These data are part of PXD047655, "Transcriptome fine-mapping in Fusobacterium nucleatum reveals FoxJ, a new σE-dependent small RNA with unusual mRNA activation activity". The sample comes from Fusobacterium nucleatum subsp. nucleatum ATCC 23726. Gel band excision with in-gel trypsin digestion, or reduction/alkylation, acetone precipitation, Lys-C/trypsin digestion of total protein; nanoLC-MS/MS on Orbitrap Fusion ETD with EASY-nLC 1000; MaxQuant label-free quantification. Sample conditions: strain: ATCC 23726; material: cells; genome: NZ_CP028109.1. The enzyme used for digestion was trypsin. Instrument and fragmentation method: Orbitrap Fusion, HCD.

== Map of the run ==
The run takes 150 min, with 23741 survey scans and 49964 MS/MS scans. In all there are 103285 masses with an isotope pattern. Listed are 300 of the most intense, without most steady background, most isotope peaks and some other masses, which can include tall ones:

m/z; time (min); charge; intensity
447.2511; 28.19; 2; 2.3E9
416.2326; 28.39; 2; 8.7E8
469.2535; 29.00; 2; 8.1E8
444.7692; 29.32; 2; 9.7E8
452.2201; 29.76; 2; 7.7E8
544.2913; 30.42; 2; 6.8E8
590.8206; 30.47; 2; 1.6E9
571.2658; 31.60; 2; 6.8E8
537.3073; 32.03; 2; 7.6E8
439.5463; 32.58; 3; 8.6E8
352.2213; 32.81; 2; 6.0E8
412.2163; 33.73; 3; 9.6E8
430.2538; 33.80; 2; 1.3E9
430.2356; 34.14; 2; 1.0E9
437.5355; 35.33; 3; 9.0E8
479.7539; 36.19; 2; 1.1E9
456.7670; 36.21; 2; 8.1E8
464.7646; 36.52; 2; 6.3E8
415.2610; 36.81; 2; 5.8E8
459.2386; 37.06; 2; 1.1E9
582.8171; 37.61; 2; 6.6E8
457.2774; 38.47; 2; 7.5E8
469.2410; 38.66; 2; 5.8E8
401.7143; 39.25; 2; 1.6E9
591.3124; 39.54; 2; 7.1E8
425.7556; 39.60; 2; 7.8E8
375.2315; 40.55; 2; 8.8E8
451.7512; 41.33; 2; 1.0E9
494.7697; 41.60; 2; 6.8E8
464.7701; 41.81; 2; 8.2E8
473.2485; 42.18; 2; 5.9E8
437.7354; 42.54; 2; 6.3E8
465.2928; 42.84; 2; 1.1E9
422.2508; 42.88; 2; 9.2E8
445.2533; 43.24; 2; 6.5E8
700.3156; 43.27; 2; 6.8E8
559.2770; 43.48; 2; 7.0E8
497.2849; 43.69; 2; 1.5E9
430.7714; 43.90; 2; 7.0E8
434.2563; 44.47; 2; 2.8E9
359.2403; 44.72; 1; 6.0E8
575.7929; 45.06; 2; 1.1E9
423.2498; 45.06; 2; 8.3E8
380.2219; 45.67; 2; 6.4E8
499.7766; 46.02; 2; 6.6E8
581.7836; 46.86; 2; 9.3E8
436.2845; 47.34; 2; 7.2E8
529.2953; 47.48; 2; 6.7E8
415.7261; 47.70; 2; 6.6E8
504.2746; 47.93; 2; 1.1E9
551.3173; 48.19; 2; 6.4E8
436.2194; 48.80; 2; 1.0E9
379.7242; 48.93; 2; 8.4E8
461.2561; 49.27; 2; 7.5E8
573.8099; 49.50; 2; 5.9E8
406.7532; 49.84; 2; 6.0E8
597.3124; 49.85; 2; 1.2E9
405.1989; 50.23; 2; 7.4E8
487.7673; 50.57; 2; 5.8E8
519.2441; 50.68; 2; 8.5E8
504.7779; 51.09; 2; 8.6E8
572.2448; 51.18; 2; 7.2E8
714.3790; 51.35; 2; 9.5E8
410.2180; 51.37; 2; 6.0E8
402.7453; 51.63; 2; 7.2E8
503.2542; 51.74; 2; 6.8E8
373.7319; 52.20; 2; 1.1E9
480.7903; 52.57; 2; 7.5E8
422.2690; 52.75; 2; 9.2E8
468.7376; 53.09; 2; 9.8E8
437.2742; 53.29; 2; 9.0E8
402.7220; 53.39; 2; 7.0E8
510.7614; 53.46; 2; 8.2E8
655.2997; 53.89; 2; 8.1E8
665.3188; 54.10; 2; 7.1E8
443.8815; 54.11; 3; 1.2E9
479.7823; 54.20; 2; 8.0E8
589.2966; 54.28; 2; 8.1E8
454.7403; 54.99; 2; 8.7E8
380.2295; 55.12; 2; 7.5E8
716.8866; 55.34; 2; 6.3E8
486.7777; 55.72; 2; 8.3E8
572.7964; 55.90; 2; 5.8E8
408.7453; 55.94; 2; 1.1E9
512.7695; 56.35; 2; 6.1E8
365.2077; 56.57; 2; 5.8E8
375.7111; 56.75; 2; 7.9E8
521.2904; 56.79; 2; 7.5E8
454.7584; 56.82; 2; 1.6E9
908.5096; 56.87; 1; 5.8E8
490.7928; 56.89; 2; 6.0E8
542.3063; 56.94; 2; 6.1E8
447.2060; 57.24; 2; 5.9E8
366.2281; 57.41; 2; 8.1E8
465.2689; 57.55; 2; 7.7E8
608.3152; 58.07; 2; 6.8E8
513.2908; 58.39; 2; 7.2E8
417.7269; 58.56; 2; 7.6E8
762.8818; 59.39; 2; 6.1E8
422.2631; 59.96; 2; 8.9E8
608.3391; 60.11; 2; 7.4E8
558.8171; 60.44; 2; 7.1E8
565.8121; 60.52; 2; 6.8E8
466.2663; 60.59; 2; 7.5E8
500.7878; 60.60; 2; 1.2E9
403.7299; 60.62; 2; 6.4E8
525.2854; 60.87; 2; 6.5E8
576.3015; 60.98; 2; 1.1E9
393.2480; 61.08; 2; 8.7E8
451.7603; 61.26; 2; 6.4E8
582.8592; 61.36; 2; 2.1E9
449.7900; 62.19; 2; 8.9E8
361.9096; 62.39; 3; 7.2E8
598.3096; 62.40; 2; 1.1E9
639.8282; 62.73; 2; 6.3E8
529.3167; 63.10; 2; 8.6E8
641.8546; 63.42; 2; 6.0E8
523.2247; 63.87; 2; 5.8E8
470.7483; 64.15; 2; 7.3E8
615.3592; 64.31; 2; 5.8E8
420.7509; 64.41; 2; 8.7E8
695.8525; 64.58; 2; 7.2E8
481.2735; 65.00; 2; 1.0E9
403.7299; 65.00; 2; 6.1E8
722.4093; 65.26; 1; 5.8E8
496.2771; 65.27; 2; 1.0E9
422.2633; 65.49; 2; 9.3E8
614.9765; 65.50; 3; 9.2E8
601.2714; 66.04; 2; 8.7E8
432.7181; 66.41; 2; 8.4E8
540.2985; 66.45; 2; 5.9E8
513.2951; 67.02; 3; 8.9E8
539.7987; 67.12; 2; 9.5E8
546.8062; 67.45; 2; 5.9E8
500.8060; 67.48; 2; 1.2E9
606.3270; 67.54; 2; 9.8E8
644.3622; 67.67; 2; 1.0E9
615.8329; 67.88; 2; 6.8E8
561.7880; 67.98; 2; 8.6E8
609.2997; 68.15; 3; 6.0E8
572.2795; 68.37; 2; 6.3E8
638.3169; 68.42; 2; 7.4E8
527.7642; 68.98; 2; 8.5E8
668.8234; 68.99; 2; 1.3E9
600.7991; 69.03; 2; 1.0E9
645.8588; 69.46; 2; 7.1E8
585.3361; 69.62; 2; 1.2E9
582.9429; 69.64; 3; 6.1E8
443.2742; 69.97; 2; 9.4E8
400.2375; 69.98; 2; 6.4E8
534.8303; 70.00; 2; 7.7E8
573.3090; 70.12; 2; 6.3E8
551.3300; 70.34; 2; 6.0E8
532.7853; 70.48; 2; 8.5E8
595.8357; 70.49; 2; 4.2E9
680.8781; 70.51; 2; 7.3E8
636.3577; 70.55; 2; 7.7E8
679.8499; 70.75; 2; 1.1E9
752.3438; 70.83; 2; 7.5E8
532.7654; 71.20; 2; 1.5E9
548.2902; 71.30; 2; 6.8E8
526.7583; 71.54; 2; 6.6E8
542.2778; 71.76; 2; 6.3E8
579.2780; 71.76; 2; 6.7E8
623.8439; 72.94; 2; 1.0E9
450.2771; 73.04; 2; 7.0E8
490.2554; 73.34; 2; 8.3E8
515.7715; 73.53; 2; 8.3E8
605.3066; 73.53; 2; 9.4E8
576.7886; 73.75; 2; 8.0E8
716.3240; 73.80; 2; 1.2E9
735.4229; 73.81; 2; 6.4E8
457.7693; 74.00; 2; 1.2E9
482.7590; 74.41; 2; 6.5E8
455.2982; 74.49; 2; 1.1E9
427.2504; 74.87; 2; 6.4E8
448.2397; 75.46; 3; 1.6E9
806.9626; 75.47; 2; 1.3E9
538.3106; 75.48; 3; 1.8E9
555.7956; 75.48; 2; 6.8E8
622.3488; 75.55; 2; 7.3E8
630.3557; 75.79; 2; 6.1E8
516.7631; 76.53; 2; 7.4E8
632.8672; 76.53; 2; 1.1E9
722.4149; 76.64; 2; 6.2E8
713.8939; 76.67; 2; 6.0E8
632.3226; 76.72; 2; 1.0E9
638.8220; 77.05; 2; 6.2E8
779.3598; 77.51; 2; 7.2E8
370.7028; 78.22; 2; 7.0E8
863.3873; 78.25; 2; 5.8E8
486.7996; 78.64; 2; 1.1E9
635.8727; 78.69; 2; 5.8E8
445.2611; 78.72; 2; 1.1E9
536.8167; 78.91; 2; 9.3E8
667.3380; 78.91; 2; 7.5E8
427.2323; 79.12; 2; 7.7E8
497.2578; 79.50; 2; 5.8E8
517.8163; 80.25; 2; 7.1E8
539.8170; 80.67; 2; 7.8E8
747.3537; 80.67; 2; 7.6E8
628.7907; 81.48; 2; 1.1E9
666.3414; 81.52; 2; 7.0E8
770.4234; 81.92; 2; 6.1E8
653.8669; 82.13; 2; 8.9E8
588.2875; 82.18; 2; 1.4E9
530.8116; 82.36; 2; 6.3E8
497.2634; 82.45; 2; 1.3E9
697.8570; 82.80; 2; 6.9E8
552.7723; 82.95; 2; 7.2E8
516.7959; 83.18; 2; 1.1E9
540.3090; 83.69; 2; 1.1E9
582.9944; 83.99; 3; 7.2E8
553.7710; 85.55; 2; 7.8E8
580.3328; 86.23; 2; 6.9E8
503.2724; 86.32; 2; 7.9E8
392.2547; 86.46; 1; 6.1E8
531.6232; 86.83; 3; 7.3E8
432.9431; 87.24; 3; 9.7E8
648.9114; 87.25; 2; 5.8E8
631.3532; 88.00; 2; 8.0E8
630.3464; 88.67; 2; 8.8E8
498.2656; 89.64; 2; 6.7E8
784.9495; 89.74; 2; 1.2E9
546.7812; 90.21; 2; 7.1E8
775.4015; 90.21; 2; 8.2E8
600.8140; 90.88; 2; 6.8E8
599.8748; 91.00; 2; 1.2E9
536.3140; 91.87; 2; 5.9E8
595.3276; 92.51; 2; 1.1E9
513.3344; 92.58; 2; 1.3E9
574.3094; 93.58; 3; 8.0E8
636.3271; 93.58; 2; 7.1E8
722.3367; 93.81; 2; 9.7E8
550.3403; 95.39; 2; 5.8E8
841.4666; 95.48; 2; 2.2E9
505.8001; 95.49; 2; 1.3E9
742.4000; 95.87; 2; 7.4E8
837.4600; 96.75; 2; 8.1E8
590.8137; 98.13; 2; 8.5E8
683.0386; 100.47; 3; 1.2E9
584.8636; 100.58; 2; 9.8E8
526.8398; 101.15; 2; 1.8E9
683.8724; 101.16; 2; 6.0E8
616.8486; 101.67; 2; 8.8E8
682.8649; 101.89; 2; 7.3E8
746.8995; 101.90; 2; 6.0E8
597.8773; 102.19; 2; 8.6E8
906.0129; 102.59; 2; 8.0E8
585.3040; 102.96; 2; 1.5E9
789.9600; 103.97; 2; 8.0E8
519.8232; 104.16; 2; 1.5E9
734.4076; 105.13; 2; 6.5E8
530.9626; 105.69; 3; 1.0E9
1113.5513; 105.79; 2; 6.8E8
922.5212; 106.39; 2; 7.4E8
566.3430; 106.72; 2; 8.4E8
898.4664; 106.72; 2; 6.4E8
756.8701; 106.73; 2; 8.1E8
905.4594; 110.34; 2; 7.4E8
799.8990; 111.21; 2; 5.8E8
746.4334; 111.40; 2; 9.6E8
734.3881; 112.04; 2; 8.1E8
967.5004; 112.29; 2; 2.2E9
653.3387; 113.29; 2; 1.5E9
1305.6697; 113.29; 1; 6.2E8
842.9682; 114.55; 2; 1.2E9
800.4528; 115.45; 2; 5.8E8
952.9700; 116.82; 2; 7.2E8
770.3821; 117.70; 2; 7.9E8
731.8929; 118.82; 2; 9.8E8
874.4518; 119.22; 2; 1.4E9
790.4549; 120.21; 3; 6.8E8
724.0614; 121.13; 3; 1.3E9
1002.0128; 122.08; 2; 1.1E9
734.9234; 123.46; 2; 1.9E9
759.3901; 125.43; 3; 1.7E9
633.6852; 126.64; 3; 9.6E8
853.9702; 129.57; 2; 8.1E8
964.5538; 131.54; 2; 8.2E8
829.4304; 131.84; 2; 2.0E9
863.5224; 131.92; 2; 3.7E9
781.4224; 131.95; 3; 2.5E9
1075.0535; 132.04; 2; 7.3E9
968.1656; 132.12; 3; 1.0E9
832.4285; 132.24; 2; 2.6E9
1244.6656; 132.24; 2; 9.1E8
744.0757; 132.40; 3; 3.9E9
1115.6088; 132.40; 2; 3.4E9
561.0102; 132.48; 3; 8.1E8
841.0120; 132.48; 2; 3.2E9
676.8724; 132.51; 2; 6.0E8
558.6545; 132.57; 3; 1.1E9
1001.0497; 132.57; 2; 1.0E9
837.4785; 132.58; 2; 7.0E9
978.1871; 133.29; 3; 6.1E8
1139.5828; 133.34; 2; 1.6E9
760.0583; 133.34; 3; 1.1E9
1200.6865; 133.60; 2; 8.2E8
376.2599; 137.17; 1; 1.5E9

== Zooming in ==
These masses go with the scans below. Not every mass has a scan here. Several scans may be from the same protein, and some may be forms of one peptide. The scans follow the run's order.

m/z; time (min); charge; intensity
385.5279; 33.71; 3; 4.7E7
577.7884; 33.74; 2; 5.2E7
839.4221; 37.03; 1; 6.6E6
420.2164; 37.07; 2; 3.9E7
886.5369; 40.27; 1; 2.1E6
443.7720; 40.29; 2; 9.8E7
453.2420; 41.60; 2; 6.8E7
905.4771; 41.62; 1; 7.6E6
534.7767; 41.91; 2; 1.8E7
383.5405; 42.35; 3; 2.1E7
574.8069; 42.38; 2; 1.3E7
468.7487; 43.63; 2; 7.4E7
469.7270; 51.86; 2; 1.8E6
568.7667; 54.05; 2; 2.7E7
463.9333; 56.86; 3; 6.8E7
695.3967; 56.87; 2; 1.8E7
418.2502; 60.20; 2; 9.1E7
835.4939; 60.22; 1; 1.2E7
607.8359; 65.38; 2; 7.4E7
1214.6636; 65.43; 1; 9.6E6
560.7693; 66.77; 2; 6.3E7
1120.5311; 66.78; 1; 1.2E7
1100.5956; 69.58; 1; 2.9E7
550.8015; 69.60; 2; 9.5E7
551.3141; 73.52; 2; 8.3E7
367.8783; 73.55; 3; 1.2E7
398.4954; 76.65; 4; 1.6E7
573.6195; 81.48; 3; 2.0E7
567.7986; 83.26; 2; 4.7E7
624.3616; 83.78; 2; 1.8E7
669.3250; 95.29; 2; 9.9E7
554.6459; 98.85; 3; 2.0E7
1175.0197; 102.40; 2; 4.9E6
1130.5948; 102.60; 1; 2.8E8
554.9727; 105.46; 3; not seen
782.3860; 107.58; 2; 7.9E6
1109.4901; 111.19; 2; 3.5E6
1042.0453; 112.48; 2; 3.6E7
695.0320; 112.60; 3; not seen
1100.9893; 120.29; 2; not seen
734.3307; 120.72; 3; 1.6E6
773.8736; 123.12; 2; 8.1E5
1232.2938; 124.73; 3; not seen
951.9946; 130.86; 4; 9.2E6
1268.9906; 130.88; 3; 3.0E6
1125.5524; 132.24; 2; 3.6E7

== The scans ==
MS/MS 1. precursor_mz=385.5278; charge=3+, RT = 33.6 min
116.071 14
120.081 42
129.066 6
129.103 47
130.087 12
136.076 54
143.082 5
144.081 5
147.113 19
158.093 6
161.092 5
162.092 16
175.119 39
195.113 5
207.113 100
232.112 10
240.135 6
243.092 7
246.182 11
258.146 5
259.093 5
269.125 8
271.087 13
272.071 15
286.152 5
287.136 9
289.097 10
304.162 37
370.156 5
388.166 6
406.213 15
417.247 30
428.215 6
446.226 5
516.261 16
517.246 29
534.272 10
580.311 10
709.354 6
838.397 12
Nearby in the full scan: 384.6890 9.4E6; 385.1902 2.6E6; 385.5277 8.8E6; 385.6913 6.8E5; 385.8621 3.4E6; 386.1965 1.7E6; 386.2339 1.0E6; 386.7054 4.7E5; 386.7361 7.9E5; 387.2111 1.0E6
Potential peptides:
* STKEEYIER (prob. 0.99)
Source protein: Protein translocase subunit SecA (secA, Q8RI93)
Interpreted peaks: 136.076 immonium Y, 175.119 y1, 304.162 y2, 417.247 y3, 838.397 y6, 580.311 y4, 534.272 y8^2+, 287.136 y2-NH3, 709.354 y5, 158.093 y1-NH3, 428.215 b4-H2O, 286.152 y2-H2O, 446.226 b4, 161.092 a2

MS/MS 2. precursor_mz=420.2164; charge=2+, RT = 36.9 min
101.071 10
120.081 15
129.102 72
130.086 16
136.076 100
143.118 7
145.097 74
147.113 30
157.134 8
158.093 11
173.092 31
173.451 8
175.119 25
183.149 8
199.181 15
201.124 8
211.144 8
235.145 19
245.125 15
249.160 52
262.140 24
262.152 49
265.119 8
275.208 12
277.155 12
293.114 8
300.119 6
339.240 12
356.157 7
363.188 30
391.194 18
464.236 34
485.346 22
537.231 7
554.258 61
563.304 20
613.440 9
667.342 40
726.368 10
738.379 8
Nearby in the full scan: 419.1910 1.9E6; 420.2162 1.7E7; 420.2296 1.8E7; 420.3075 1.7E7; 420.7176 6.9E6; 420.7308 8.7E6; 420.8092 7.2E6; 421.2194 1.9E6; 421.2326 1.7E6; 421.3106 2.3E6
Potential peptides:
* TAIYESR (prob. 0.99)
Source protein: Protein translocase subunit SecA (secA, Q8RI93)
Interpreted peaks: 136.076 immonium Y, 145.097 a2, 554.258 y4, 262.152 y2, 667.342 y5, 173.092 b2, 175.119 y1, 391.194 y3, 245.125 y2-NH3, 158.093 y1-NH3, 265.119 int(YE-CO), 738.379 y6, 293.114 int(YE), 537.231 y4-NH3
Probably mixed in: IYVTTDK/2 at m/z 420.23, with 147.113 y1, 262.140 y2, 277.155 b2, 363.188 y3, 464.236 y4, 563.304 y5, 726.368 y6

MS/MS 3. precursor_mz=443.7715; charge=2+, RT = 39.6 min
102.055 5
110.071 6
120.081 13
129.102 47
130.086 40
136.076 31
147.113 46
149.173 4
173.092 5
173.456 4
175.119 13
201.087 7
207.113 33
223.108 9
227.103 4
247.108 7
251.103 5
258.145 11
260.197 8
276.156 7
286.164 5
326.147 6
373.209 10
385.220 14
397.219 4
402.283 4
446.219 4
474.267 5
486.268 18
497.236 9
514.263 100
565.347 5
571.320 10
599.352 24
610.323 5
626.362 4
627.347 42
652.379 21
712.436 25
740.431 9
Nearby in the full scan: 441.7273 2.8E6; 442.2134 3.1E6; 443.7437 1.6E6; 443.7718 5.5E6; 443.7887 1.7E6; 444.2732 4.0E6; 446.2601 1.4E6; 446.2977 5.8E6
Potential peptides:
* RVEEILK (prob. 0.90)
Source protein: Protein translocase subunit SecA (secA, Q8RI93)
Interpreted peaks: 514.263 b4, 129.102 y1-H2O, 147.113 y1, 627.347 b5, 130.086 y1-NH3, 712.436 a6, 599.352 a5, 486.268 a4, 385.220 b3, 740.431 b6, 497.236 b4-NH3, 260.197 y2, 102.055 immonium E, 610.323 b5-NH3

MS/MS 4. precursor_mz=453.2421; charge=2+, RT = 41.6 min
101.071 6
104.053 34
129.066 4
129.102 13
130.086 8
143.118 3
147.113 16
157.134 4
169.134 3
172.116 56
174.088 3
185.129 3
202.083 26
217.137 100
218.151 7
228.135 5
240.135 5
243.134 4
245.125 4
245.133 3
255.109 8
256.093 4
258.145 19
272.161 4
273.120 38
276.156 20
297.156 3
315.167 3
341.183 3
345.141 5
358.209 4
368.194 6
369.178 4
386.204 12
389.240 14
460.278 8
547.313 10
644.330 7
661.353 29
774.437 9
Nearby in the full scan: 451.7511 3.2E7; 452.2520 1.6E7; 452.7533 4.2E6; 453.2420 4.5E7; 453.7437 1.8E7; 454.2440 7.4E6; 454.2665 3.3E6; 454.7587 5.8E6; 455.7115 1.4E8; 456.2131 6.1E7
Potential peptides:
* MINSAIEK (prob. 0.99)
Source protein: Protein translocase subunit SecA (secA, Q8RI93)
Interpreted peaks: 217.137 a2, 273.120 int(NSA), 104.053 immonium M, 661.353 y6, 202.083 int(NS), 276.156 y2, 258.145 y2-H2O, 147.113 y1, 389.240 y3, 129.102 y1-H2O, 386.204 int(INSA), 547.313 y5, 774.437 y7, 460.278 y4, 130.086 y1-NH3, 255.109 int(NSA-H2O), 644.330 y6-NH3, 228.135 int(IN), 243.134 int(IE), 157.134 int(AI-CO), 272.161 int(SAI), 174.088 int(NS-CO), 185.129 int(AI), 297.156 int(INS-H2O), 315.167 int(INS), 245.133 b2

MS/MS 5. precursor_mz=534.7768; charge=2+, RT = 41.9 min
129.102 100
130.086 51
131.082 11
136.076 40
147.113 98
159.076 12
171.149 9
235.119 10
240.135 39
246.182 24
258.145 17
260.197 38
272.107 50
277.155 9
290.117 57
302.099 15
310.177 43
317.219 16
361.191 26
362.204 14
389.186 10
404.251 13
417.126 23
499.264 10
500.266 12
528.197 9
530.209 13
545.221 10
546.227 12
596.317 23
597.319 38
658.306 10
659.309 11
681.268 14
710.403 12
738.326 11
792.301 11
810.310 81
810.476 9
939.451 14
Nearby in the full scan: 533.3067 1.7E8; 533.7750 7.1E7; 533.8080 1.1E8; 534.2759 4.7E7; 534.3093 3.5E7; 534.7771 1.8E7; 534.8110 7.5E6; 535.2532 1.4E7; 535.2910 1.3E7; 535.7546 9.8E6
Potential peptides:
* KDDADLVYK with an M+2 precursor (prob. 0.99)
Source protein: Protein translocase subunit SecA (secA, Q8RI93)
Interpreted peaks: 129.102 y1-H2O, 147.113 y1, 130.086 y1-NH3, 310.177 y2, 136.076 immonium Y, 417.126 int(DDAD), 302.099 int(DDA), 546.227 b5 iso1, 659.309 b6 iso1, 545.221 b5, 658.306 b6, 528.197 b5-NH3

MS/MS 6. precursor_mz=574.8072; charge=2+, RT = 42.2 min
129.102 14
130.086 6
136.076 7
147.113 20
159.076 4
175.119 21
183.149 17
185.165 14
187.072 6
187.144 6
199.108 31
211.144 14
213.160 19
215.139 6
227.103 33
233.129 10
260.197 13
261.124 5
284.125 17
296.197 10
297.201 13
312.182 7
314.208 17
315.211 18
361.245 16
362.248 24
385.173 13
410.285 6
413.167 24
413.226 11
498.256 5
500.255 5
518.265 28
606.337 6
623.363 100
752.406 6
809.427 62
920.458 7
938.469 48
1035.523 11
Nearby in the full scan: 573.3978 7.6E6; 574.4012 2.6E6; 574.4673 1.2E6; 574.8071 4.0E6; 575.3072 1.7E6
Potential peptides:
* LPEGEPITHR (prob. 0.99)
Source protein: Protein translocase subunit SecA (secA, Q8RI93)
Interpreted peaks: 623.363 y5, 809.427 y7, 938.469 y8, 227.103 int(PE), 199.108 int(PE-CO), 518.265 y9^2+, 413.167 int(PEGE), 175.119 y1, 284.125 int(PEG), 183.149 a2, 211.144 b2, 413.226 y3, 1035.523 y9, 312.182 y2, 920.458 y8-H2O, 187.144 int(IT-CO), 187.072 int(EG), 752.406 y6, 215.139 int(IT), 606.337 y5-NH3, 159.076 int(EG-CO)

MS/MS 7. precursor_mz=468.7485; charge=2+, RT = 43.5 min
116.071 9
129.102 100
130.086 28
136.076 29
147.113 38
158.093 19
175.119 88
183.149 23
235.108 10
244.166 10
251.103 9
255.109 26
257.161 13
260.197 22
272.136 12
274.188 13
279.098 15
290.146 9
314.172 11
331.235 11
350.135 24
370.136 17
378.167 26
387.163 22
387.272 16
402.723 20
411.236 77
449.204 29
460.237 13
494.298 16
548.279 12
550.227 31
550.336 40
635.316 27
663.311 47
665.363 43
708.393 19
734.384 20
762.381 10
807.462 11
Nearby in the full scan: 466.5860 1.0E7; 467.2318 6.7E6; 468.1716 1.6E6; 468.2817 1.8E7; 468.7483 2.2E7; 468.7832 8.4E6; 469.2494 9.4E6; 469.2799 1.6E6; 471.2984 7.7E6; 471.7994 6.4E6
Potential peptides:
* DRDYLVR (prob. 0.99)
Source protein: Protein translocase subunit SecA (secA, Q8RI93)
Interpreted peaks: 175.119 y1, 411.236 y6^2+, 663.311 b5, 665.363 y5, 550.336 y4, 550.227 b4, 136.076 immonium Y, 635.316 a5, 255.109 b2-NH3, 387.163 b3, 734.384 a6, 402.723 y6-NH3^2+, 158.093 y1-NH3, 370.136 b3-NH3, 387.272 y3, 279.098 int(DY), 274.188 y2, 460.237 p-NH3^2+, 257.161 y2-NH3, 272.136 b2, 762.381 b6, 251.103 int(DY-CO)
Probably mixed in: KVVDYAIK/2 at m/z 468.28, with 147.113 y1, 260.197 y2, 331.235 y3, 494.298 y4, 708.393 y6, 807.462 y7

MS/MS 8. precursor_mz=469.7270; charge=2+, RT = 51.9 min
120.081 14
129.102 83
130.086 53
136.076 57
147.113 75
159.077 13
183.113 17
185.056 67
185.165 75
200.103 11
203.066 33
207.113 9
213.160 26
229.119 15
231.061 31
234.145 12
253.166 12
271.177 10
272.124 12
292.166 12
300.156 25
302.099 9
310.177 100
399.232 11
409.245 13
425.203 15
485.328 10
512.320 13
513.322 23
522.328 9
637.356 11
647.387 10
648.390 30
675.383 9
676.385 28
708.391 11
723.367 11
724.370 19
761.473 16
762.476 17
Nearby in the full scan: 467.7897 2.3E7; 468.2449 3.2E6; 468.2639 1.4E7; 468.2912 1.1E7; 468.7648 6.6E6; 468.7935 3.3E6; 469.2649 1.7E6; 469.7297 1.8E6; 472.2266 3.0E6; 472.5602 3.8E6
Potential peptides:
* DDADLVYK (prob. 0.99)
Source protein: Protein translocase subunit SecA (secA, Q8RI93)
Interpreted peaks: 310.177 y2, 129.102 y1-H2O, 147.113 y1, 136.076 immonium Y, 130.086 y1-NH3, 203.066 a2, 231.061 b2, 300.156 int(ADL), 409.245 y3, 292.166 y2-H2O, 708.391 y6, 637.356 y5, 302.099 b3, 522.328 y4

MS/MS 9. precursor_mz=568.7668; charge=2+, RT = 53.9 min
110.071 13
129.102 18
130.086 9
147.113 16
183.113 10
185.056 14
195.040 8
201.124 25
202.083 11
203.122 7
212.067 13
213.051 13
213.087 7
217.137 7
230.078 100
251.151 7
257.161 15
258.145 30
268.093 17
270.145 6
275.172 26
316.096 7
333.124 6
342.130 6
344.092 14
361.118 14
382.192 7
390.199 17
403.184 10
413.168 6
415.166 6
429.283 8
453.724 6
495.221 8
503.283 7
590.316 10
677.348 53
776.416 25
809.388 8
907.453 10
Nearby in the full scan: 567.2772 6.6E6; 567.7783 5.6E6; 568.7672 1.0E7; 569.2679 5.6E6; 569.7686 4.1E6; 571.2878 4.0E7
Potential peptides:
* DNMVSSLDQK (prob. 0.99)
Source protein: Protein translocase subunit SecA (secA, Q8RI93)
Interpreted peaks: 230.078 b2, 677.348 y6, 258.145 y2-NH3, 275.172 y2, 201.124 int(SL), 776.416 y7, 129.102 y1-H2O, 390.199 y3, 147.113 y1, 257.161 y2-H2O, 344.092 b3-NH3, 361.118 b3, 213.051 b2-NH3, 212.067 b2-H2O, 202.083 a2, 183.113 int(SL-H2O), 590.316 y5, 403.184 int(SSLD), 907.453 y8, 130.086 y1-NH3, 503.283 y4, 333.124 a3

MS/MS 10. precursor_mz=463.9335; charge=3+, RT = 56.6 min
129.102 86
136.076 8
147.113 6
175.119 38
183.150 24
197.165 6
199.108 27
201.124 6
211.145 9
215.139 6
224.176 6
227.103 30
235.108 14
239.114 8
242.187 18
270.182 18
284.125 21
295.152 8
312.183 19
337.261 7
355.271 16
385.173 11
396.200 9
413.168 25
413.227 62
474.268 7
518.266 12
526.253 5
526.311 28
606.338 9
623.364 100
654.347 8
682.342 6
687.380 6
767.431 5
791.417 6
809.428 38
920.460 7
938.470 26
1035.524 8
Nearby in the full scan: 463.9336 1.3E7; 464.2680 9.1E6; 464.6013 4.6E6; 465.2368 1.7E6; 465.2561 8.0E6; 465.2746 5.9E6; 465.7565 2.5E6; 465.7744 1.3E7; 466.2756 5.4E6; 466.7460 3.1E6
Against scan 6, the neutral mass is about 241.18 Da heavier. Recurring here: scan 6's y1, y3, y5, y7, y8, y9 and y9^2+.
Potential peptides:
* LKLPEGEPITHR (prob. 0.98)
Source protein: Protein translocase subunit SecA (secA, Q8RI93)
Interpreted peaks: 623.364 y5, 413.227 y3, 809.428 y7, 175.119 y1, 227.103 int(PE), 526.311 y4, 199.108 int(PE-CO), 938.470 y8, 413.168 int(PEGE), 183.150 int(LP-CO), 284.125 int(PEG), 242.187 b2, 355.271 b3, 518.266 y9^2+, 211.145 int(LP), 606.338 y5-NH3, 396.200 y3-NH3, 239.114 int(TH), 1035.524 y9, 295.152 y2-NH3, 337.261 b3-H2O, 920.460 y8-H2O, 791.417 y7-H2O, 215.139 int(IT), 224.176 b2-H2O, 767.431 b7

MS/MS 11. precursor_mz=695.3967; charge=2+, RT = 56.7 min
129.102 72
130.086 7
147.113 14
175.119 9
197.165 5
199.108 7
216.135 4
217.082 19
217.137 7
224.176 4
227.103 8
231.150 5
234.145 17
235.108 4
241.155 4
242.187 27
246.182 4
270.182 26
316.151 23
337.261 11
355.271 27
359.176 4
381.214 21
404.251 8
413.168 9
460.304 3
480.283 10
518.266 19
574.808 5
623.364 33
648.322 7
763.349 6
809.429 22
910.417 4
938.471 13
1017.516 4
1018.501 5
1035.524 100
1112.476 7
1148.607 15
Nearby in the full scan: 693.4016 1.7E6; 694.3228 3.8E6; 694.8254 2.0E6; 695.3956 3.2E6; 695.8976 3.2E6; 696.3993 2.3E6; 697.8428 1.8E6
The same neutral mass as scan 10, at another charge and at about the same time. Shared peaks include that scan's b2, b3, y1, y5, y7, y8, y9 and y9^2+.
Potential peptides:
* LKLPEGEPITHR (prob. 0.99)
Source protein: Protein translocase subunit SecA (secA, Q8RI93)
Interpreted peaks: 1035.524 y9, 623.364 y5, 355.271 b3, 242.187 b2, 809.429 y7, 518.266 y9^2+, 1148.607 y10, 938.471 y8, 337.261 b3-H2O, 480.283 b9-H2O^2+, 175.119 y1, 413.168 int(PEGE), 227.103 int(PE), 199.108 int(PE-CO), 1018.501 y9-NH3, 574.808 y10^2+, 224.176 b2-H2O, 1017.516 y9-H2O

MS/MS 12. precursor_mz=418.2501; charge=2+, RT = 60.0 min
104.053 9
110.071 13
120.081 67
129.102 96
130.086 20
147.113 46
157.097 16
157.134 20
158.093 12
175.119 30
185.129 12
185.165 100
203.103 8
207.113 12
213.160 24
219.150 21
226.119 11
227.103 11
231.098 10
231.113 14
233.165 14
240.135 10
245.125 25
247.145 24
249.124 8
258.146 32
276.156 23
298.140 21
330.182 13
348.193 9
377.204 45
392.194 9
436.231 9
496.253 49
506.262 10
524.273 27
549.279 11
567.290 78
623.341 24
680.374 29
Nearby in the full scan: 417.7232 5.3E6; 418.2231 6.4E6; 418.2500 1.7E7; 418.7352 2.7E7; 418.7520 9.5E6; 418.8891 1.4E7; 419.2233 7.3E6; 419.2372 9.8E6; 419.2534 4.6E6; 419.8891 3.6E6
Potential peptides:
* VIVFTEK (prob. 0.99)
Source protein: Protein translocase subunit SecA (secA, Q8RI93)
Interpreted peaks: 185.165 a2, 129.102 y1-H2O, 120.081 immonium F, 147.113 y1, 377.204 y3, 258.146 y2-H2O, 524.273 y4, 623.341 y5, 213.160 b2, 247.145 int(VF), 276.156 y2, 219.150 int(VF-CO), 130.086 y1-NH3, 231.113 int(FT-H2O), 330.182 int(VFT-H2O), 231.098 int(TE), 506.262 y4-H2O, 348.193 int(VFT), 203.103 int(TE-CO), 249.124 int(FT)

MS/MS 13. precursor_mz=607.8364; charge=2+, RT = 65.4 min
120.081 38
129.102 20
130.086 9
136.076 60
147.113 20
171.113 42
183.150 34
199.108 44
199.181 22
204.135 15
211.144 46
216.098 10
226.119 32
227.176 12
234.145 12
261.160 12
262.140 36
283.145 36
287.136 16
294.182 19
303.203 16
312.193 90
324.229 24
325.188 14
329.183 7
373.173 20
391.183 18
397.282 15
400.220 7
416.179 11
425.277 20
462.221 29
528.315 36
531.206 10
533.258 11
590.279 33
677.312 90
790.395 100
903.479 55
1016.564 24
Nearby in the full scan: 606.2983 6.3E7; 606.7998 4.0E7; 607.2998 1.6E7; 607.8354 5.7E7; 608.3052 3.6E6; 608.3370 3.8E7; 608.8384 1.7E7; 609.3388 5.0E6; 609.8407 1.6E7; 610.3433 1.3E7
Potential peptides:
* TPLIISGAAEDK (prob. 0.99)
Source protein: Protein translocase subunit SecA (secA, Q8RI93)
Interpreted peaks: 790.395 y8, 677.312 y7, 312.193 b3, 903.479 y9, 211.144 int(PL), 199.108 b2, 171.113 a2, 262.140 y2, 183.150 int(PL-CO), 590.279 y6, 462.221 y4, 324.229 int(PLI), 1016.564 y10, 199.181 int(LI-CO), 129.102 y1-H2O, 373.173 y3-H2O, 425.277 b4, 147.113 y1, 294.182 b3-H2O, 391.183 y3, 287.136 int(SGAA), 397.282 a4, 227.176 int(LI), 533.258 y5, 216.098 int(SGA), 130.086 y1-NH3, 329.183 int(ISGA)

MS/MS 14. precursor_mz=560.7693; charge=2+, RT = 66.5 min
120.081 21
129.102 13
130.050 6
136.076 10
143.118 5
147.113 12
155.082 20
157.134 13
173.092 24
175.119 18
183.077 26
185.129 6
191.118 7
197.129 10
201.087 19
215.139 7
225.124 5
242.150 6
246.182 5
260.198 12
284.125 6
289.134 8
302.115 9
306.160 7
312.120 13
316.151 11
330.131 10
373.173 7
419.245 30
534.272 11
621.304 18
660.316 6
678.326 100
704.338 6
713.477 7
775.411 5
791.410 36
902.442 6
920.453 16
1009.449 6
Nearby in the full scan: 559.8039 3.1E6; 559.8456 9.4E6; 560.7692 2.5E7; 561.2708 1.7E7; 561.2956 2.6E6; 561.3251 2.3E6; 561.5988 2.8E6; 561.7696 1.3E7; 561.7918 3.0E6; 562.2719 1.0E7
Potential peptides:
* EAELGSDLMR (prob. 0.99)
Source protein: Protein translocase subunit SecA (secA, Q8RI93)
Interpreted peaks: 678.326 y6, 791.410 y7, 419.245 y3, 183.077 b2-H2O, 173.092 a2, 201.087 b2, 175.119 y1, 621.304 y5, 920.453 y8, 312.120 b3-H2O, 534.272 y4, 316.151 int(SDL), 330.131 b3, 289.134 y2-NH3, 373.173 int(LGSD), 306.160 y2, 660.316 y6-H2O, 902.442 y8-H2O

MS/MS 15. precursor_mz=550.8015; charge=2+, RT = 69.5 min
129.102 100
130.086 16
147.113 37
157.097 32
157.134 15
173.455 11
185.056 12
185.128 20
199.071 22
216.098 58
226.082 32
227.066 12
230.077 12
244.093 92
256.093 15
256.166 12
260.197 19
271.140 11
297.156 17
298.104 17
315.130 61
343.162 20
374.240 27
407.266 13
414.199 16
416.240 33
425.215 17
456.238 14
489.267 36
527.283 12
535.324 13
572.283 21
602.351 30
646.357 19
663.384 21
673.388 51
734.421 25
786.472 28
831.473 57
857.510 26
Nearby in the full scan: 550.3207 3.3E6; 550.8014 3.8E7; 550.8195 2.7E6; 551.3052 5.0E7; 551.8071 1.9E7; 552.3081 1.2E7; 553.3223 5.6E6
Potential peptides:
* NEALAIDNLK (prob. 0.99)
Source protein: Protein translocase subunit SecA (secA, Q8RI93)
Interpreted peaks: 129.102 y1-H2O, 244.093 b2, 315.130 b3, 216.098 a2, 673.388 y6, 147.113 y1, 489.267 y4, 226.082 b2-H2O, 602.351 y5, 786.472 y7, 374.240 y3, 857.510 y8, 185.128 int(AL), 343.162 int(IDN), 260.197 y2, 298.104 b3-NH3, 414.199 int(AIDN), 130.086 y1-NH3, 157.134 int(AL-CO), 256.166 int(ALA), 230.077 int(DN), 227.066 b2-NH3
Probably mixed in: GVNPAQQFIK/2 at m/z 551.31, with 157.097 b2, 271.140 b3, 407.266 y3, 535.324 y4, 663.384 y5, 734.421 y6, 831.473 y7

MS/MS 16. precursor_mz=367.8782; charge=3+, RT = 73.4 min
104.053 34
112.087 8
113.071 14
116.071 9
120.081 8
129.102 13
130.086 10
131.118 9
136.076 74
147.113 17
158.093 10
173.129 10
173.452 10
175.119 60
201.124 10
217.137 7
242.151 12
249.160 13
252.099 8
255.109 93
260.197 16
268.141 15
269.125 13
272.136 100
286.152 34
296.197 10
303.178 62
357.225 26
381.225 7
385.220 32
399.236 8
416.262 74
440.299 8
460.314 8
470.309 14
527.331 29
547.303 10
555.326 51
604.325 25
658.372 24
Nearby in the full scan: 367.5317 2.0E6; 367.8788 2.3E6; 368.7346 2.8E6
Potential peptides:
* DRILGMLQR (prob. 0.99)
Source protein: Protein translocase subunit SecA (secA, Q8RI93)
Interpreted peaks: 272.136 b2, 255.109 b2-NH3, 416.262 y3, 303.178 y2, 175.119 y1, 555.326 b5, 104.053 immonium M, 286.152 y2-NH3, 385.220 b3, 527.331 a5, 357.225 a3, 604.325 y5, 242.151 int(LQ), 158.093 y1-NH3, 547.303 y4, 112.087 immonium R-NH3, 440.299 int(RILG), 399.236 y3-NH3

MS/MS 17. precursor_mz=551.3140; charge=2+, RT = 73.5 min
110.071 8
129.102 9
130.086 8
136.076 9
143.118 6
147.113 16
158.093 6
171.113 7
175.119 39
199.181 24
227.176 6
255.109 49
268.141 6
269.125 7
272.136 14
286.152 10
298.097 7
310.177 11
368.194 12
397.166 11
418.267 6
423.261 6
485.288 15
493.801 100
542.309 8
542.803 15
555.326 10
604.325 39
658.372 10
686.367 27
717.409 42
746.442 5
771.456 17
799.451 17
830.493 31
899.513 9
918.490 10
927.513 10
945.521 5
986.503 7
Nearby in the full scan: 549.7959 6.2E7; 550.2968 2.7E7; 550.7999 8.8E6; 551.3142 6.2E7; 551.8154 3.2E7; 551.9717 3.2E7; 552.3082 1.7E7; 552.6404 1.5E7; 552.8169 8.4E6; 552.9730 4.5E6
Same neutral mass as scan 16, at another charge and at about the same time. Shared peaks include scan 16's b2, b5, y1 and y5.
Potential peptides:
* DRILGMLQR (prob. 0.99)
Source protein: Protein translocase subunit SecA (secA, Q8RI93)
Interpreted peaks: 493.801 y8^2+, 255.109 b2-NH3, 717.409 y6, 604.325 y5, 175.119 y1, 830.493 y7, 686.367 b6, 199.181 int(IL-CO), 771.456 a7, 799.451 b7, 485.288 y8-NH3^2+, 542.803 p-NH3^2+, 272.136 b2, 368.194 b3-NH3, 927.513 b8, 555.326 b5, 658.372 a6, 286.152 y2-NH3, 899.513 a8, 542.309 p-H2O^2+, 171.113 int(LG), 143.118 int(LG-CO), 158.093 y1-NH3, 227.176 int(IL)

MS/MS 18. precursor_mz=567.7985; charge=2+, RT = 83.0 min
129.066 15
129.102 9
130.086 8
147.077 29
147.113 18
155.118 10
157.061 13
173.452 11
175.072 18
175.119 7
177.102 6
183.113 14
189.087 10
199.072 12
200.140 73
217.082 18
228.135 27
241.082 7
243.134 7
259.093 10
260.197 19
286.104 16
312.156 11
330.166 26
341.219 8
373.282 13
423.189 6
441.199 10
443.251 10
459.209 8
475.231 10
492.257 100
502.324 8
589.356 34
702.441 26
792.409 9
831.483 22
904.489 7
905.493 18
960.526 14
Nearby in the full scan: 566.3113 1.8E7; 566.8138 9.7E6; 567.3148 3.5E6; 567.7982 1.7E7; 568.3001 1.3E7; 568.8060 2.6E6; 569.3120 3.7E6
Potential peptides:
* SSEELSELLK (prob. 0.99)
Source protein: Protein translocase subunit SecA (secA, Q8RI93)
Interpreted peaks: 589.356 y5, 147.077 a2, 330.166 int(ELS), 702.441 y6, 831.483 y7, 260.197 y2, 175.072 b2, 147.113 y1, 286.104 b3-H2O, 960.526 y8, 157.061 b2-H2O, 373.282 y3, 312.156 int(ELS-H2O), 443.251 int(LSEL), 129.102 y1-H2O, 130.086 y1-NH3, 459.209 int(SEEL), 502.324 y4

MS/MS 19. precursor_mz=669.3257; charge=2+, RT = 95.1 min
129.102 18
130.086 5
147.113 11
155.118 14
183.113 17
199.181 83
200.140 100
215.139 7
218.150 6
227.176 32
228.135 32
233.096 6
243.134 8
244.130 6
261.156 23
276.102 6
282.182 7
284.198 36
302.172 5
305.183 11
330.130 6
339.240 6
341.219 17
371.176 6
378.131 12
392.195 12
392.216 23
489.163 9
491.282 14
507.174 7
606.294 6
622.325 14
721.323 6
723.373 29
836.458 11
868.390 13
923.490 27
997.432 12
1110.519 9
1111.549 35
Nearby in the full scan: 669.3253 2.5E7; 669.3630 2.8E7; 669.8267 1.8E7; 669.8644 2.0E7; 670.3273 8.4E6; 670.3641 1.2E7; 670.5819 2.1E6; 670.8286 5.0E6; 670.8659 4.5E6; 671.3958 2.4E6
Potential peptides:
* NLLEFDDVMNK (prob. 0.99)
Source protein: Protein translocase subunit SecA (secA, Q8RI93)
Interpreted peaks: 200.140 a2, 228.135 b2, 261.156 y2, 129.102 y1-H2O, 341.219 b3, 868.390 y7, 392.195 y3, 997.432 y8, 378.131 int(FDD), 147.113 y1, 1110.519 y9, 507.174 int(EFDD), 606.294 y5, 244.130 y2-NH3, 721.323 y6, 330.130 int(DDV), 130.086 y1-NH3
Probably mixed in: LLGMSITMVSSAK/2 at m/z 669.36, with 218.150 y2, 227.176 b2, 284.198 b3, 305.183 y3, 392.216 y4, 491.282 y5, 622.325 y6, 723.373 y7, 836.458 y8, 923.490 y9, 1111.549 y11

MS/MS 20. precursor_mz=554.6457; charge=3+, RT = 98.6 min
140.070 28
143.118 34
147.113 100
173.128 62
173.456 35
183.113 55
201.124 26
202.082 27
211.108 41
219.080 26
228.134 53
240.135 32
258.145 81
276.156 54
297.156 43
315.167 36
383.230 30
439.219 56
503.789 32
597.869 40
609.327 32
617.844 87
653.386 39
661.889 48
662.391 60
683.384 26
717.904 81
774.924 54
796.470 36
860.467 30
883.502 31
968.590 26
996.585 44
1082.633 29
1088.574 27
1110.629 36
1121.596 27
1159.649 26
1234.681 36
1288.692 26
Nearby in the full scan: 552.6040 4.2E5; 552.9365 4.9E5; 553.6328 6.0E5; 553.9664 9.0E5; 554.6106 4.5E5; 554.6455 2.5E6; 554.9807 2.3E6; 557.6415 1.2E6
Potential peptides:
* INSIIDRIQGLYEK (prob. 0.99)
Source protein: Protein translocase subunit SecA (secA, Q8RI93)
Interpreted peaks: 147.113 y1, 617.844 y10^2+, 258.145 y2-H2O, 717.904 y12^2+, 173.128 int(SI-CO), 439.219 y3, 183.113 int(SI-H2O), 774.924 y13^2+, 276.156 y2, 228.134 b2, 297.156 b3-H2O, 211.108 b2-NH3, 1234.681 y10, 1110.629 b10, 315.167 b3, 503.789 y8^2+, 609.327 y5, 1082.633 a10, 202.082 int(NS), 1121.596 y9, 201.124 int(SI)

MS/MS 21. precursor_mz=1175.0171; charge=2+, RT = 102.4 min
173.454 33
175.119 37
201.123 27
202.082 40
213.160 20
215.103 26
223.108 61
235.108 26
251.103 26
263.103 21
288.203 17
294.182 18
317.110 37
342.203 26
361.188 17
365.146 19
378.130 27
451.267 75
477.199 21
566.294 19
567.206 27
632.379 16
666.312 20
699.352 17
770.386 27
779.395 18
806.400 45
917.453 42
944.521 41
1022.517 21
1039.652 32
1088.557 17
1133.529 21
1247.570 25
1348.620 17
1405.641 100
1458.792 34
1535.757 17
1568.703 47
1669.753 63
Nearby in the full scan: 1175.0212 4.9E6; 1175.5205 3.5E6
Potential peptides:
* SYNSDITYGTNSEFGFDYLR (prob. 0.99)
Source protein: Protein translocase subunit SecA (secA, Q8RI93)
Interpreted peaks: 1405.641 y12, 451.267 y3, 1669.753 y14, 223.108 a2, 1568.703 y13, 917.453 y7, 202.082 int(NS), 317.110 int(NSD), 175.119 y1, 770.386 y6, 567.206 b5, 251.103 b2, 235.108 int(FD-CO), 1247.570 y10, 263.103 int(FD), 1133.529 y9, 365.146 b3, 566.294 y4, 288.203 y2, 1348.620 y11

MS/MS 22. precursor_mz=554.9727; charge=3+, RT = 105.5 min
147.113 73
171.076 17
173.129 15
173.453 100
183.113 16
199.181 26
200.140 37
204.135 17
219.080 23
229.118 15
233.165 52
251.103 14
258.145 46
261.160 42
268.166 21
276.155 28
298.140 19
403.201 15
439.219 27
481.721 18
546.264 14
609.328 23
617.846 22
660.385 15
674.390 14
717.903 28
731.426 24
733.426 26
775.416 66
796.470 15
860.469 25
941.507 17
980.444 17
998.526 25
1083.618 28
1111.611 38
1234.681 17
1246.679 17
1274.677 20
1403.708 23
Against scan 20, the neutral mass is about 0.98 Da heavier. Shared peaks include that scan's y1, y2, y3, y5, y10, y10^2+ and y12^2+. Shifted by that mass, divided by the ion's charge: that scan's b2 to 229.118, b10 to 1111.611, y13^2+ to 775.416.
Potential peptides:
* IN(deam)SIIDRIQGLYEK (prob. 0.99)
Source protein: Protein translocase subunit SecA (secA, Q8RI93)
Interpreted peaks: 147.113 y1, 775.416 y13^2+, 258.145 y2-H2O, 1111.611 b10, 717.903 y12^2+, 276.155 y2, 1083.618 a10, 439.219 y3, 609.328 y5, 617.846 y10^2+, 298.140 b3-H2O, 1234.681 y10, 229.118 b2, 674.390 y11^2+

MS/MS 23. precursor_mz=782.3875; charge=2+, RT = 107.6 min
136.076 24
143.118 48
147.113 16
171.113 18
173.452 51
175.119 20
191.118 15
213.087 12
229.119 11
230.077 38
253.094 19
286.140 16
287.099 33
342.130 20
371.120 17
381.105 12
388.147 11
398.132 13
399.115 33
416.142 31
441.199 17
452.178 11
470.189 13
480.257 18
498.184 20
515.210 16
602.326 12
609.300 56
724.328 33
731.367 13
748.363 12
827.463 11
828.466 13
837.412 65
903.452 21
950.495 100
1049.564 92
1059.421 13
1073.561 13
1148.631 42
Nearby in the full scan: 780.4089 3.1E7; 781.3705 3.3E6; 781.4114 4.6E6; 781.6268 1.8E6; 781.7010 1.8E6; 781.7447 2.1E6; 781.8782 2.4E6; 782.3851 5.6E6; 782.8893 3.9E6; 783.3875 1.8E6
Potential peptides:
* DNGEVVIIDEFTGR (prob. 0.99)
Source protein: Protein translocase subunit SecA (secA, Q8RI93)
Interpreted peaks: 950.495 y8, 1049.564 y9, 837.412 y7, 609.300 y5, 1148.631 y10, 230.077 b2, 287.099 b3, 399.115 b4-NH3, 724.328 y6, 416.142 b4, 498.184 b5-NH3, 175.119 y1, 480.257 y4, 515.210 b5, 286.140 int(GEV), 398.132 b4-H2O, 388.147 a4, 229.119 int(EV)

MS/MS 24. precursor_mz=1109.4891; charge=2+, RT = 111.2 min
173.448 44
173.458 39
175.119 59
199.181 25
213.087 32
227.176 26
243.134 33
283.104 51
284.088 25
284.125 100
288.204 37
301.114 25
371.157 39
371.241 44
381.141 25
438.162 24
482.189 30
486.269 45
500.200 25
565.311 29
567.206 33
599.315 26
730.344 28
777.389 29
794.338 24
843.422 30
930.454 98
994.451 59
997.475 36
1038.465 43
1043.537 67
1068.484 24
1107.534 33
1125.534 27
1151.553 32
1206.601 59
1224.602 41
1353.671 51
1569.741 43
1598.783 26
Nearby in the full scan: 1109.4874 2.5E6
Potential peptides:
* QGDPGESEFYLSLEDDLM(ox)R with an M+1 precursor (prob. 0.90)
Source protein: Protein translocase subunit SecA (secA, Q8RI93)
Interpreted peaks: 284.125 int(PGE), 930.454 y8-CH4SO, 1043.537 y9-CH4SO, 1206.601 y10-CH4SO, 175.119 y1, 994.451 y8, 1353.671 y11-CH4SO, 283.104 b3-H2O, 486.269 y4-CH4SO, 371.241 y3-CH4SO, 1569.741 y13-CH4SO, 371.157 int(PGES), 567.206 b6-NH3, 1107.534 y9, 843.422 y7-CH4SO, 284.088 b3-NH3, 500.200 int(PGESE), 381.141 b4-NH3, 301.114 b3, 794.338 y6, 438.162 b5-NH3

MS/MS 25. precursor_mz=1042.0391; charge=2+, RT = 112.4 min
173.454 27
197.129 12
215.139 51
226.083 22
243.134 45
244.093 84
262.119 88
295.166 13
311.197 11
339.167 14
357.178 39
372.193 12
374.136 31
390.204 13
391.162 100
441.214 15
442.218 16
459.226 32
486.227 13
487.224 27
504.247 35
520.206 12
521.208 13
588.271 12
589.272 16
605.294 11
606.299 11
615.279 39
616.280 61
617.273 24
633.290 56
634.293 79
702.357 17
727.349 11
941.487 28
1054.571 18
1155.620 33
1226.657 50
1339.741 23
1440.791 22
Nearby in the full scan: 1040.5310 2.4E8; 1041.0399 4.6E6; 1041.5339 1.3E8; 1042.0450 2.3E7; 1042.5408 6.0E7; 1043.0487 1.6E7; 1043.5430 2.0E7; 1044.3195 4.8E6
Potential peptides:
* IASENQTLATITLQNYFR (prob. 0.90)
Source protein: Protein translocase subunit SecA (secA, Q8RI93)
Interpreted peaks: 1226.657 y10, 1155.620 y9, 941.487 y7, 1339.741 y11, 1440.791 y12, 1054.571 y8, 727.349 y5

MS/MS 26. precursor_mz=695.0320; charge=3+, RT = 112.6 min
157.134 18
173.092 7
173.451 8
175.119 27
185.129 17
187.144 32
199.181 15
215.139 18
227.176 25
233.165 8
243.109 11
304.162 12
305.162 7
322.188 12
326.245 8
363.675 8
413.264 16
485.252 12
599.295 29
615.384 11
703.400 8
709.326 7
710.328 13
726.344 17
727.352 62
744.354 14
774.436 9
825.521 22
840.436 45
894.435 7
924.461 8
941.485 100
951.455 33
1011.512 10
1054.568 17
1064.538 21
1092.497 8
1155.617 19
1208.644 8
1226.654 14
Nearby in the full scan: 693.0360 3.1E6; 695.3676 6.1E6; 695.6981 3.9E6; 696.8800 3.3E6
The same neutral mass as scan 25, at another charge and at about the same time. Recurring here: that scan's y5, y7, y8, y9 and y10.
Potential peptides:
* IASENQTLATITLQNYFR (prob. 0.99)
Source protein: Protein translocase subunit SecA (secA, Q8RI93)
Interpreted peaks: 941.485 y7, 727.352 y5, 840.436 y6, 187.144 int(TL-CO), 599.295 y4, 175.119 y1, 1155.617 y9, 215.139 int(TL), 157.134 a2, 726.344 b7-H2O, 185.129 b2, 1054.568 y8, 1226.654 y10, 744.354 b7, 710.328 y5-NH3, 322.188 y2, 485.252 y3, 243.109 int(NQ), 1011.512 b10-H2O, 924.461 y7-NH3, 1208.644 y10-H2O, 305.162 y2-NH3, 173.092 int(AT)

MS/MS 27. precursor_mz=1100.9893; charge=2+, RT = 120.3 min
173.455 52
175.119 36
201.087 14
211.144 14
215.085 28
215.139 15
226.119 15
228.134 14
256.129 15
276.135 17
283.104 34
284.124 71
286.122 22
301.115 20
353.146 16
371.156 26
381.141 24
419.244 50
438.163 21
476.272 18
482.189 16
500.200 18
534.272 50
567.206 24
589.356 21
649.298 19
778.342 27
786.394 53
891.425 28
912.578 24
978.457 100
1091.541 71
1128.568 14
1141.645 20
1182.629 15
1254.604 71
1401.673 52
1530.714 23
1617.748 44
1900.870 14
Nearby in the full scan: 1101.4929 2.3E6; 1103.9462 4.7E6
Potential peptides:
* QGDPGESEFYLSLEDDLMR (prob. 0.99)
Source protein: Protein translocase subunit SecA (secA, Q8RI93)
Interpreted peaks: 978.457 y8, 1091.541 y9, 284.124 int(PGE), 1254.604 y10, 1401.673 y11, 419.244 y3, 534.272 y4, 1617.748 y13, 175.119 y1, 283.104 b3-H2O, 891.425 y7, 778.342 y6, 371.156 int(PGES), 567.206 b6-NH3, 381.141 b4-NH3, 1530.714 y12, 438.163 b5-NH3, 301.115 b3, 649.298 y5, 500.200 int(PGESE), 1900.870 y16

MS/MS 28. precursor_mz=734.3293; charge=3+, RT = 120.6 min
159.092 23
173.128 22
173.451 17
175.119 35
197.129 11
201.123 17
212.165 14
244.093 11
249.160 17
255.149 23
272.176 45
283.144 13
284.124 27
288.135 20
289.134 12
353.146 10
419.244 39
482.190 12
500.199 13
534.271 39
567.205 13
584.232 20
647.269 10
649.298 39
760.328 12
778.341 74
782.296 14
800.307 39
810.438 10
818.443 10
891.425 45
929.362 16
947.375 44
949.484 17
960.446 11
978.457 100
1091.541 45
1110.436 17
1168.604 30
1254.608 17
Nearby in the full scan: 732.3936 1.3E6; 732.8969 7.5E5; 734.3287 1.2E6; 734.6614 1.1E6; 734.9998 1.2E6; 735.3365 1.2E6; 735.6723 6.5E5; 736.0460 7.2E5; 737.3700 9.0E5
The same neutral mass as scan 27, at another charge and at about the same time. Recurring here: that scan's y3, y4, y5, y6, y7, y8, y9 and y10.
Potential peptides:
* QGDPGESEFYLSLEDDLMR (prob. 0.99)
Source protein: Protein translocase subunit SecA (secA, Q8RI93)
Interpreted peaks: 978.457 y8, 778.341 y6, 1091.541 y9, 891.425 y7, 947.375 b9, 419.244 y3, 649.298 y5, 800.307 b8, 534.271 y4, 175.119 y1, 284.124 int(PGE), 173.128 int(LS-CO), 584.232 b6, 1254.608 y10, 201.123 int(LS), 1110.436 b10, 929.362 b9-H2O, 782.296 b8-H2O, 567.205 b6-NH3, 500.199 int(PGESE), 289.134 y2-NH3, 760.328 y6-H2O, 960.446 y8-H2O, 647.269 int(PGESEF)

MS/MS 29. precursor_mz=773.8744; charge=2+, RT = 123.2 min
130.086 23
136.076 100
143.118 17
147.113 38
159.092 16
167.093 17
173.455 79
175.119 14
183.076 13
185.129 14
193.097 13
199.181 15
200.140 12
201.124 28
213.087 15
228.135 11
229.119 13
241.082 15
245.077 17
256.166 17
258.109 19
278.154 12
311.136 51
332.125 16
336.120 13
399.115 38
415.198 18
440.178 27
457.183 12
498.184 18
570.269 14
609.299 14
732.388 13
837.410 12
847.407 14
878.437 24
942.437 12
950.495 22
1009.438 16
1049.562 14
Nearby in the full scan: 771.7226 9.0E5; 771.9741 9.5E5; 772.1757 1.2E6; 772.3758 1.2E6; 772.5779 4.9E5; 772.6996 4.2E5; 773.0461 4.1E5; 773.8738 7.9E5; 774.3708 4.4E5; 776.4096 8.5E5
Potential peptides:
* DN(-nh3)GEVVIIDEFTGR (prob. 0.35)
* something unlisted (prob. 0.65)
Source protein: Protein translocase subunit SecA (secA, Q8RI93), if the peptide is right
Interpreted peaks: 399.115 b4, 950.495 y8, 498.184 b5, 175.119 y1, 1049.562 y9, 609.299 y5, 837.410 y7

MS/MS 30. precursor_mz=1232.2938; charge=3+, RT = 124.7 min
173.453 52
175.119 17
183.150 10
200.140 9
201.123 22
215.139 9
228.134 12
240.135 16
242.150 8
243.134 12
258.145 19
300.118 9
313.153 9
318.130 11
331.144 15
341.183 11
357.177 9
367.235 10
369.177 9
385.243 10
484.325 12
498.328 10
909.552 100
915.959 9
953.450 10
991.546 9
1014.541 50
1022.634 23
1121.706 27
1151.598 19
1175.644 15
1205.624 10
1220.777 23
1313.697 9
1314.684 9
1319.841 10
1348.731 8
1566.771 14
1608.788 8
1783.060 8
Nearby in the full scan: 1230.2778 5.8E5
Potential peptides:
* LSGMTGTAETEATEFM(ox)HTYGLEVVVIPTNLPVIR with an M+2 precursor (prob. 0.70)
* LSGM(ox)TGTAETEATEFMHTYGLEVVVIPTNLPVIR with an M+2 precursor (prob. 0.20)
Too few site-determining ions to place the modification firmly.
Source protein: Protein translocase subunit SecA (secA, Q8RI93)
Interpreted peaks, assuming the first: 909.552 y8, 1121.706 y10, 1220.777 y11, 1022.634 y9, 201.123 b2, 258.145 b3, 175.119 y1, 240.135 b3-H2O, 484.325 y4, 243.134 int(LE), 228.134 int(NL), 1319.841 y12, 215.139 int(LE-CO), 313.153 int(PTN), 200.140 int(NL-CO)

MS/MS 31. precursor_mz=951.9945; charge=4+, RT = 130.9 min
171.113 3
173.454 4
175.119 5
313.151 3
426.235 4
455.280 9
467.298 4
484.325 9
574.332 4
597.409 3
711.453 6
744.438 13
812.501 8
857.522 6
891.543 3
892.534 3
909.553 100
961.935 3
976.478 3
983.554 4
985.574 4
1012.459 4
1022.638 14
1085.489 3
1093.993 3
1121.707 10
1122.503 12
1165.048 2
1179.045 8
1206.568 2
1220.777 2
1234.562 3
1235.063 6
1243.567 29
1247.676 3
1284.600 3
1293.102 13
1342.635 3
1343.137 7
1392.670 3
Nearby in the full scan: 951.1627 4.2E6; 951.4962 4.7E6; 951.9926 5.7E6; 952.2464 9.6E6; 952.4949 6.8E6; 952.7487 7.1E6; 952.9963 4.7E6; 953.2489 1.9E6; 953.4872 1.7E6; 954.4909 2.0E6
Potential peptides:
* KLSGMTGTAETEATEFMHTYGLEVVVIPTNLPVIR (prob. 0.99)
Source protein: Protein translocase subunit SecA (secA, Q8RI93)
Interpreted peaks: 909.553 y8, 1243.567 b23^2+, 1022.638 y9, 1293.102 b24^2+, 1122.503 b21^2+, 1121.707 y10, 455.280 y8^2+, 484.325 y4, 1179.045 b22^2+, 812.501 y7, 1343.137 b25^2+ iso1, 711.453 y6, 1235.063 b23-NH3^2+, 175.119 y1, 1012.459 b19^2+, 467.298 y4-NH3, 426.235 int(IPTN), 976.478 b10, 313.151 int(PTN), 1234.562 b23-H2O^2+, 1342.635 b25^2+, 1093.993 b20^2+, 892.534 y8-NH3, 597.409 y5, 171.113 int(GL), 961.935 b18^2+, 1206.568 b12, 1220.777 y11

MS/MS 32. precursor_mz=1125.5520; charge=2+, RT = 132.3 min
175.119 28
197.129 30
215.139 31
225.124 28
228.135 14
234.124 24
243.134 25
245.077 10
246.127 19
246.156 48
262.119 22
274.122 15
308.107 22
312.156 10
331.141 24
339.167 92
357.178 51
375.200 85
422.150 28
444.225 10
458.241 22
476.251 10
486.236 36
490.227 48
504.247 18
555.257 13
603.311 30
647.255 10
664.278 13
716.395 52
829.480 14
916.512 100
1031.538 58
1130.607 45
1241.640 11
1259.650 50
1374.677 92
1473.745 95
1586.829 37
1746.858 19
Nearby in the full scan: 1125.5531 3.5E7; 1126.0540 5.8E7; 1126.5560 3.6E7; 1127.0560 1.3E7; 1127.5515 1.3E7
Potential peptides:
* ELNFC(cam)IVDEVDSILIDEAR (prob. 0.99)
Source protein: Protein translocase subunit SecA (secA, Q8RI93)
Interpreted peaks: 916.512 y8, 1473.745 y13, 339.167 b3-H2O, 1374.677 y12, 375.200 y3, 1031.538 y9, 716.395 y6, 357.178 b3, 1259.650 y11, 246.156 y2, 490.227 y4, 1130.607 y10, 1586.829 y14, 486.236 b4-H2O, 215.139 a2, 603.311 y5, 225.124 b2-H2O, 422.150 int(NFC(cam)), 175.119 y1, 243.134 b2, 234.124 int(NF-CO), 308.107 int(FC(cam)), 262.119 int(NF), 246.127 int(C(cam)I-CO), 1746.858 y15, 504.247 b4, 274.122 int(C(cam)I), 228.135 int(LN), 829.480 y7, 664.278 b5, 1241.640 y11-H2O, 245.077 int(DE), 476.251 a4, 647.255 b5-NH3

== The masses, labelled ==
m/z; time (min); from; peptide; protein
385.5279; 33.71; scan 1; STKEEYIER; secA
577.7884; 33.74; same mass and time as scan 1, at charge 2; STKEEYIER; secA
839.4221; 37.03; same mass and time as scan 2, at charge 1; TAIYESR; secA
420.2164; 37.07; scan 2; TAIYESR; secA
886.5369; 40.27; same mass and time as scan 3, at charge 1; RVEEILK; secA
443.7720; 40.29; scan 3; RVEEILK; secA
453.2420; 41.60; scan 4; MINSAIEK; secA
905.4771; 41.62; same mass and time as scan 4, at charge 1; MINSAIEK; secA
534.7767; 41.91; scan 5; KDDADLVYK with an M+2 precursor; secA
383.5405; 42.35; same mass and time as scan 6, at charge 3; LPEGEPITHR; secA
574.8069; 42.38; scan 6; LPEGEPITHR; secA
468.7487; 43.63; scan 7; DRDYLVR; secA
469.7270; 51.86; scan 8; DDADLVYK; secA
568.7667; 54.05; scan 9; DNMVSSLDQK; secA
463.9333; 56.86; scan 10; LKLPEGEPITHR; secA
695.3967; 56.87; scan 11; LKLPEGEPITHR; secA
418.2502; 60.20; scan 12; VIVFTEK; secA
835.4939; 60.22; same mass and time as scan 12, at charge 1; VIVFTEK; secA
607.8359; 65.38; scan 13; TPLIISGAAEDK; secA
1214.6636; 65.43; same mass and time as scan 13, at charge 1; TPLIISGAAEDK; secA
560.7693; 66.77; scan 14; EAELGSDLMR; secA
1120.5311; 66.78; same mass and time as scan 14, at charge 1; EAELGSDLMR; secA
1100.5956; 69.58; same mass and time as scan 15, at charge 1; NEALAIDNLK; secA
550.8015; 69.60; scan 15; NEALAIDNLK; secA
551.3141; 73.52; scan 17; DRILGMLQR; secA
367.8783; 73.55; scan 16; DRILGMLQR; secA
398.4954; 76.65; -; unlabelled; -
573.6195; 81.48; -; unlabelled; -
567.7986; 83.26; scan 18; SSEELSELLK; secA
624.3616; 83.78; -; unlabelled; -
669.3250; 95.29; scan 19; NLLEFDDVMNK; secA
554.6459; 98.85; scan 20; INSIIDRIQGLYEK; secA
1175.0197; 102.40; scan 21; SYNSDITYGTNSEFGFDYLR; secA
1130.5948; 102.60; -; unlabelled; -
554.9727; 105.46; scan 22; IN(deam)SIIDRIQGLYEK; secA
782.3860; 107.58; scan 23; DNGEVVIIDEFTGR; secA
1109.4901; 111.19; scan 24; QGDPGESEFYLSLEDDLM(ox)R with an M+1 precursor; secA
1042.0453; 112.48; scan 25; IASENQTLATITLQNYFR; secA
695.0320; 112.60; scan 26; IASENQTLATITLQNYFR; secA
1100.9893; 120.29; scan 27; QGDPGESEFYLSLEDDLMR; secA
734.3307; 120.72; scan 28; QGDPGESEFYLSLEDDLMR; secA
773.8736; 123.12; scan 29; DN(-nh3)GEVVIIDEFTGR (only a guess); secA, if the peptide is right
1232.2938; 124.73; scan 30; LSGMTGTAETEATEFM(ox)HTYGLEVVVIPTNLPVIR with an M+2 precursor (site uncertain); secA
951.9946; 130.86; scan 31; KLSGMTGTAETEATEFMHTYGLEVVVIPTNLPVIR; secA
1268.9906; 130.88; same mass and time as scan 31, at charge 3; KLSGMTGTAETEATEFMHTYGLEVVVIPTNLPVIR; secA
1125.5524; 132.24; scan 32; ELNFC(cam)IVDEVDSILIDEAR; secA

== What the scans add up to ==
- Scans 1, 2, 3, 4, 5, 6, 7, 8, 9, 10, 11, 12, 13, 14, 15, 16, 17, 18, 19, 20, 21, 22, 23, 24, 25, 26, 27, 28, 30, 31 and 32: 25 peptides of Protein translocase subunit SecA (secA, Q8RI93). These scans cover residues 169-198, 202-232, 282-288, 292-298, 327-347, 370-387, 391-434, 440-453, 466-475, 588-606, 620-639, 654-664, 667-692, 736-744 and 757-766 of its 869 residues. Scan 29 may belong here too.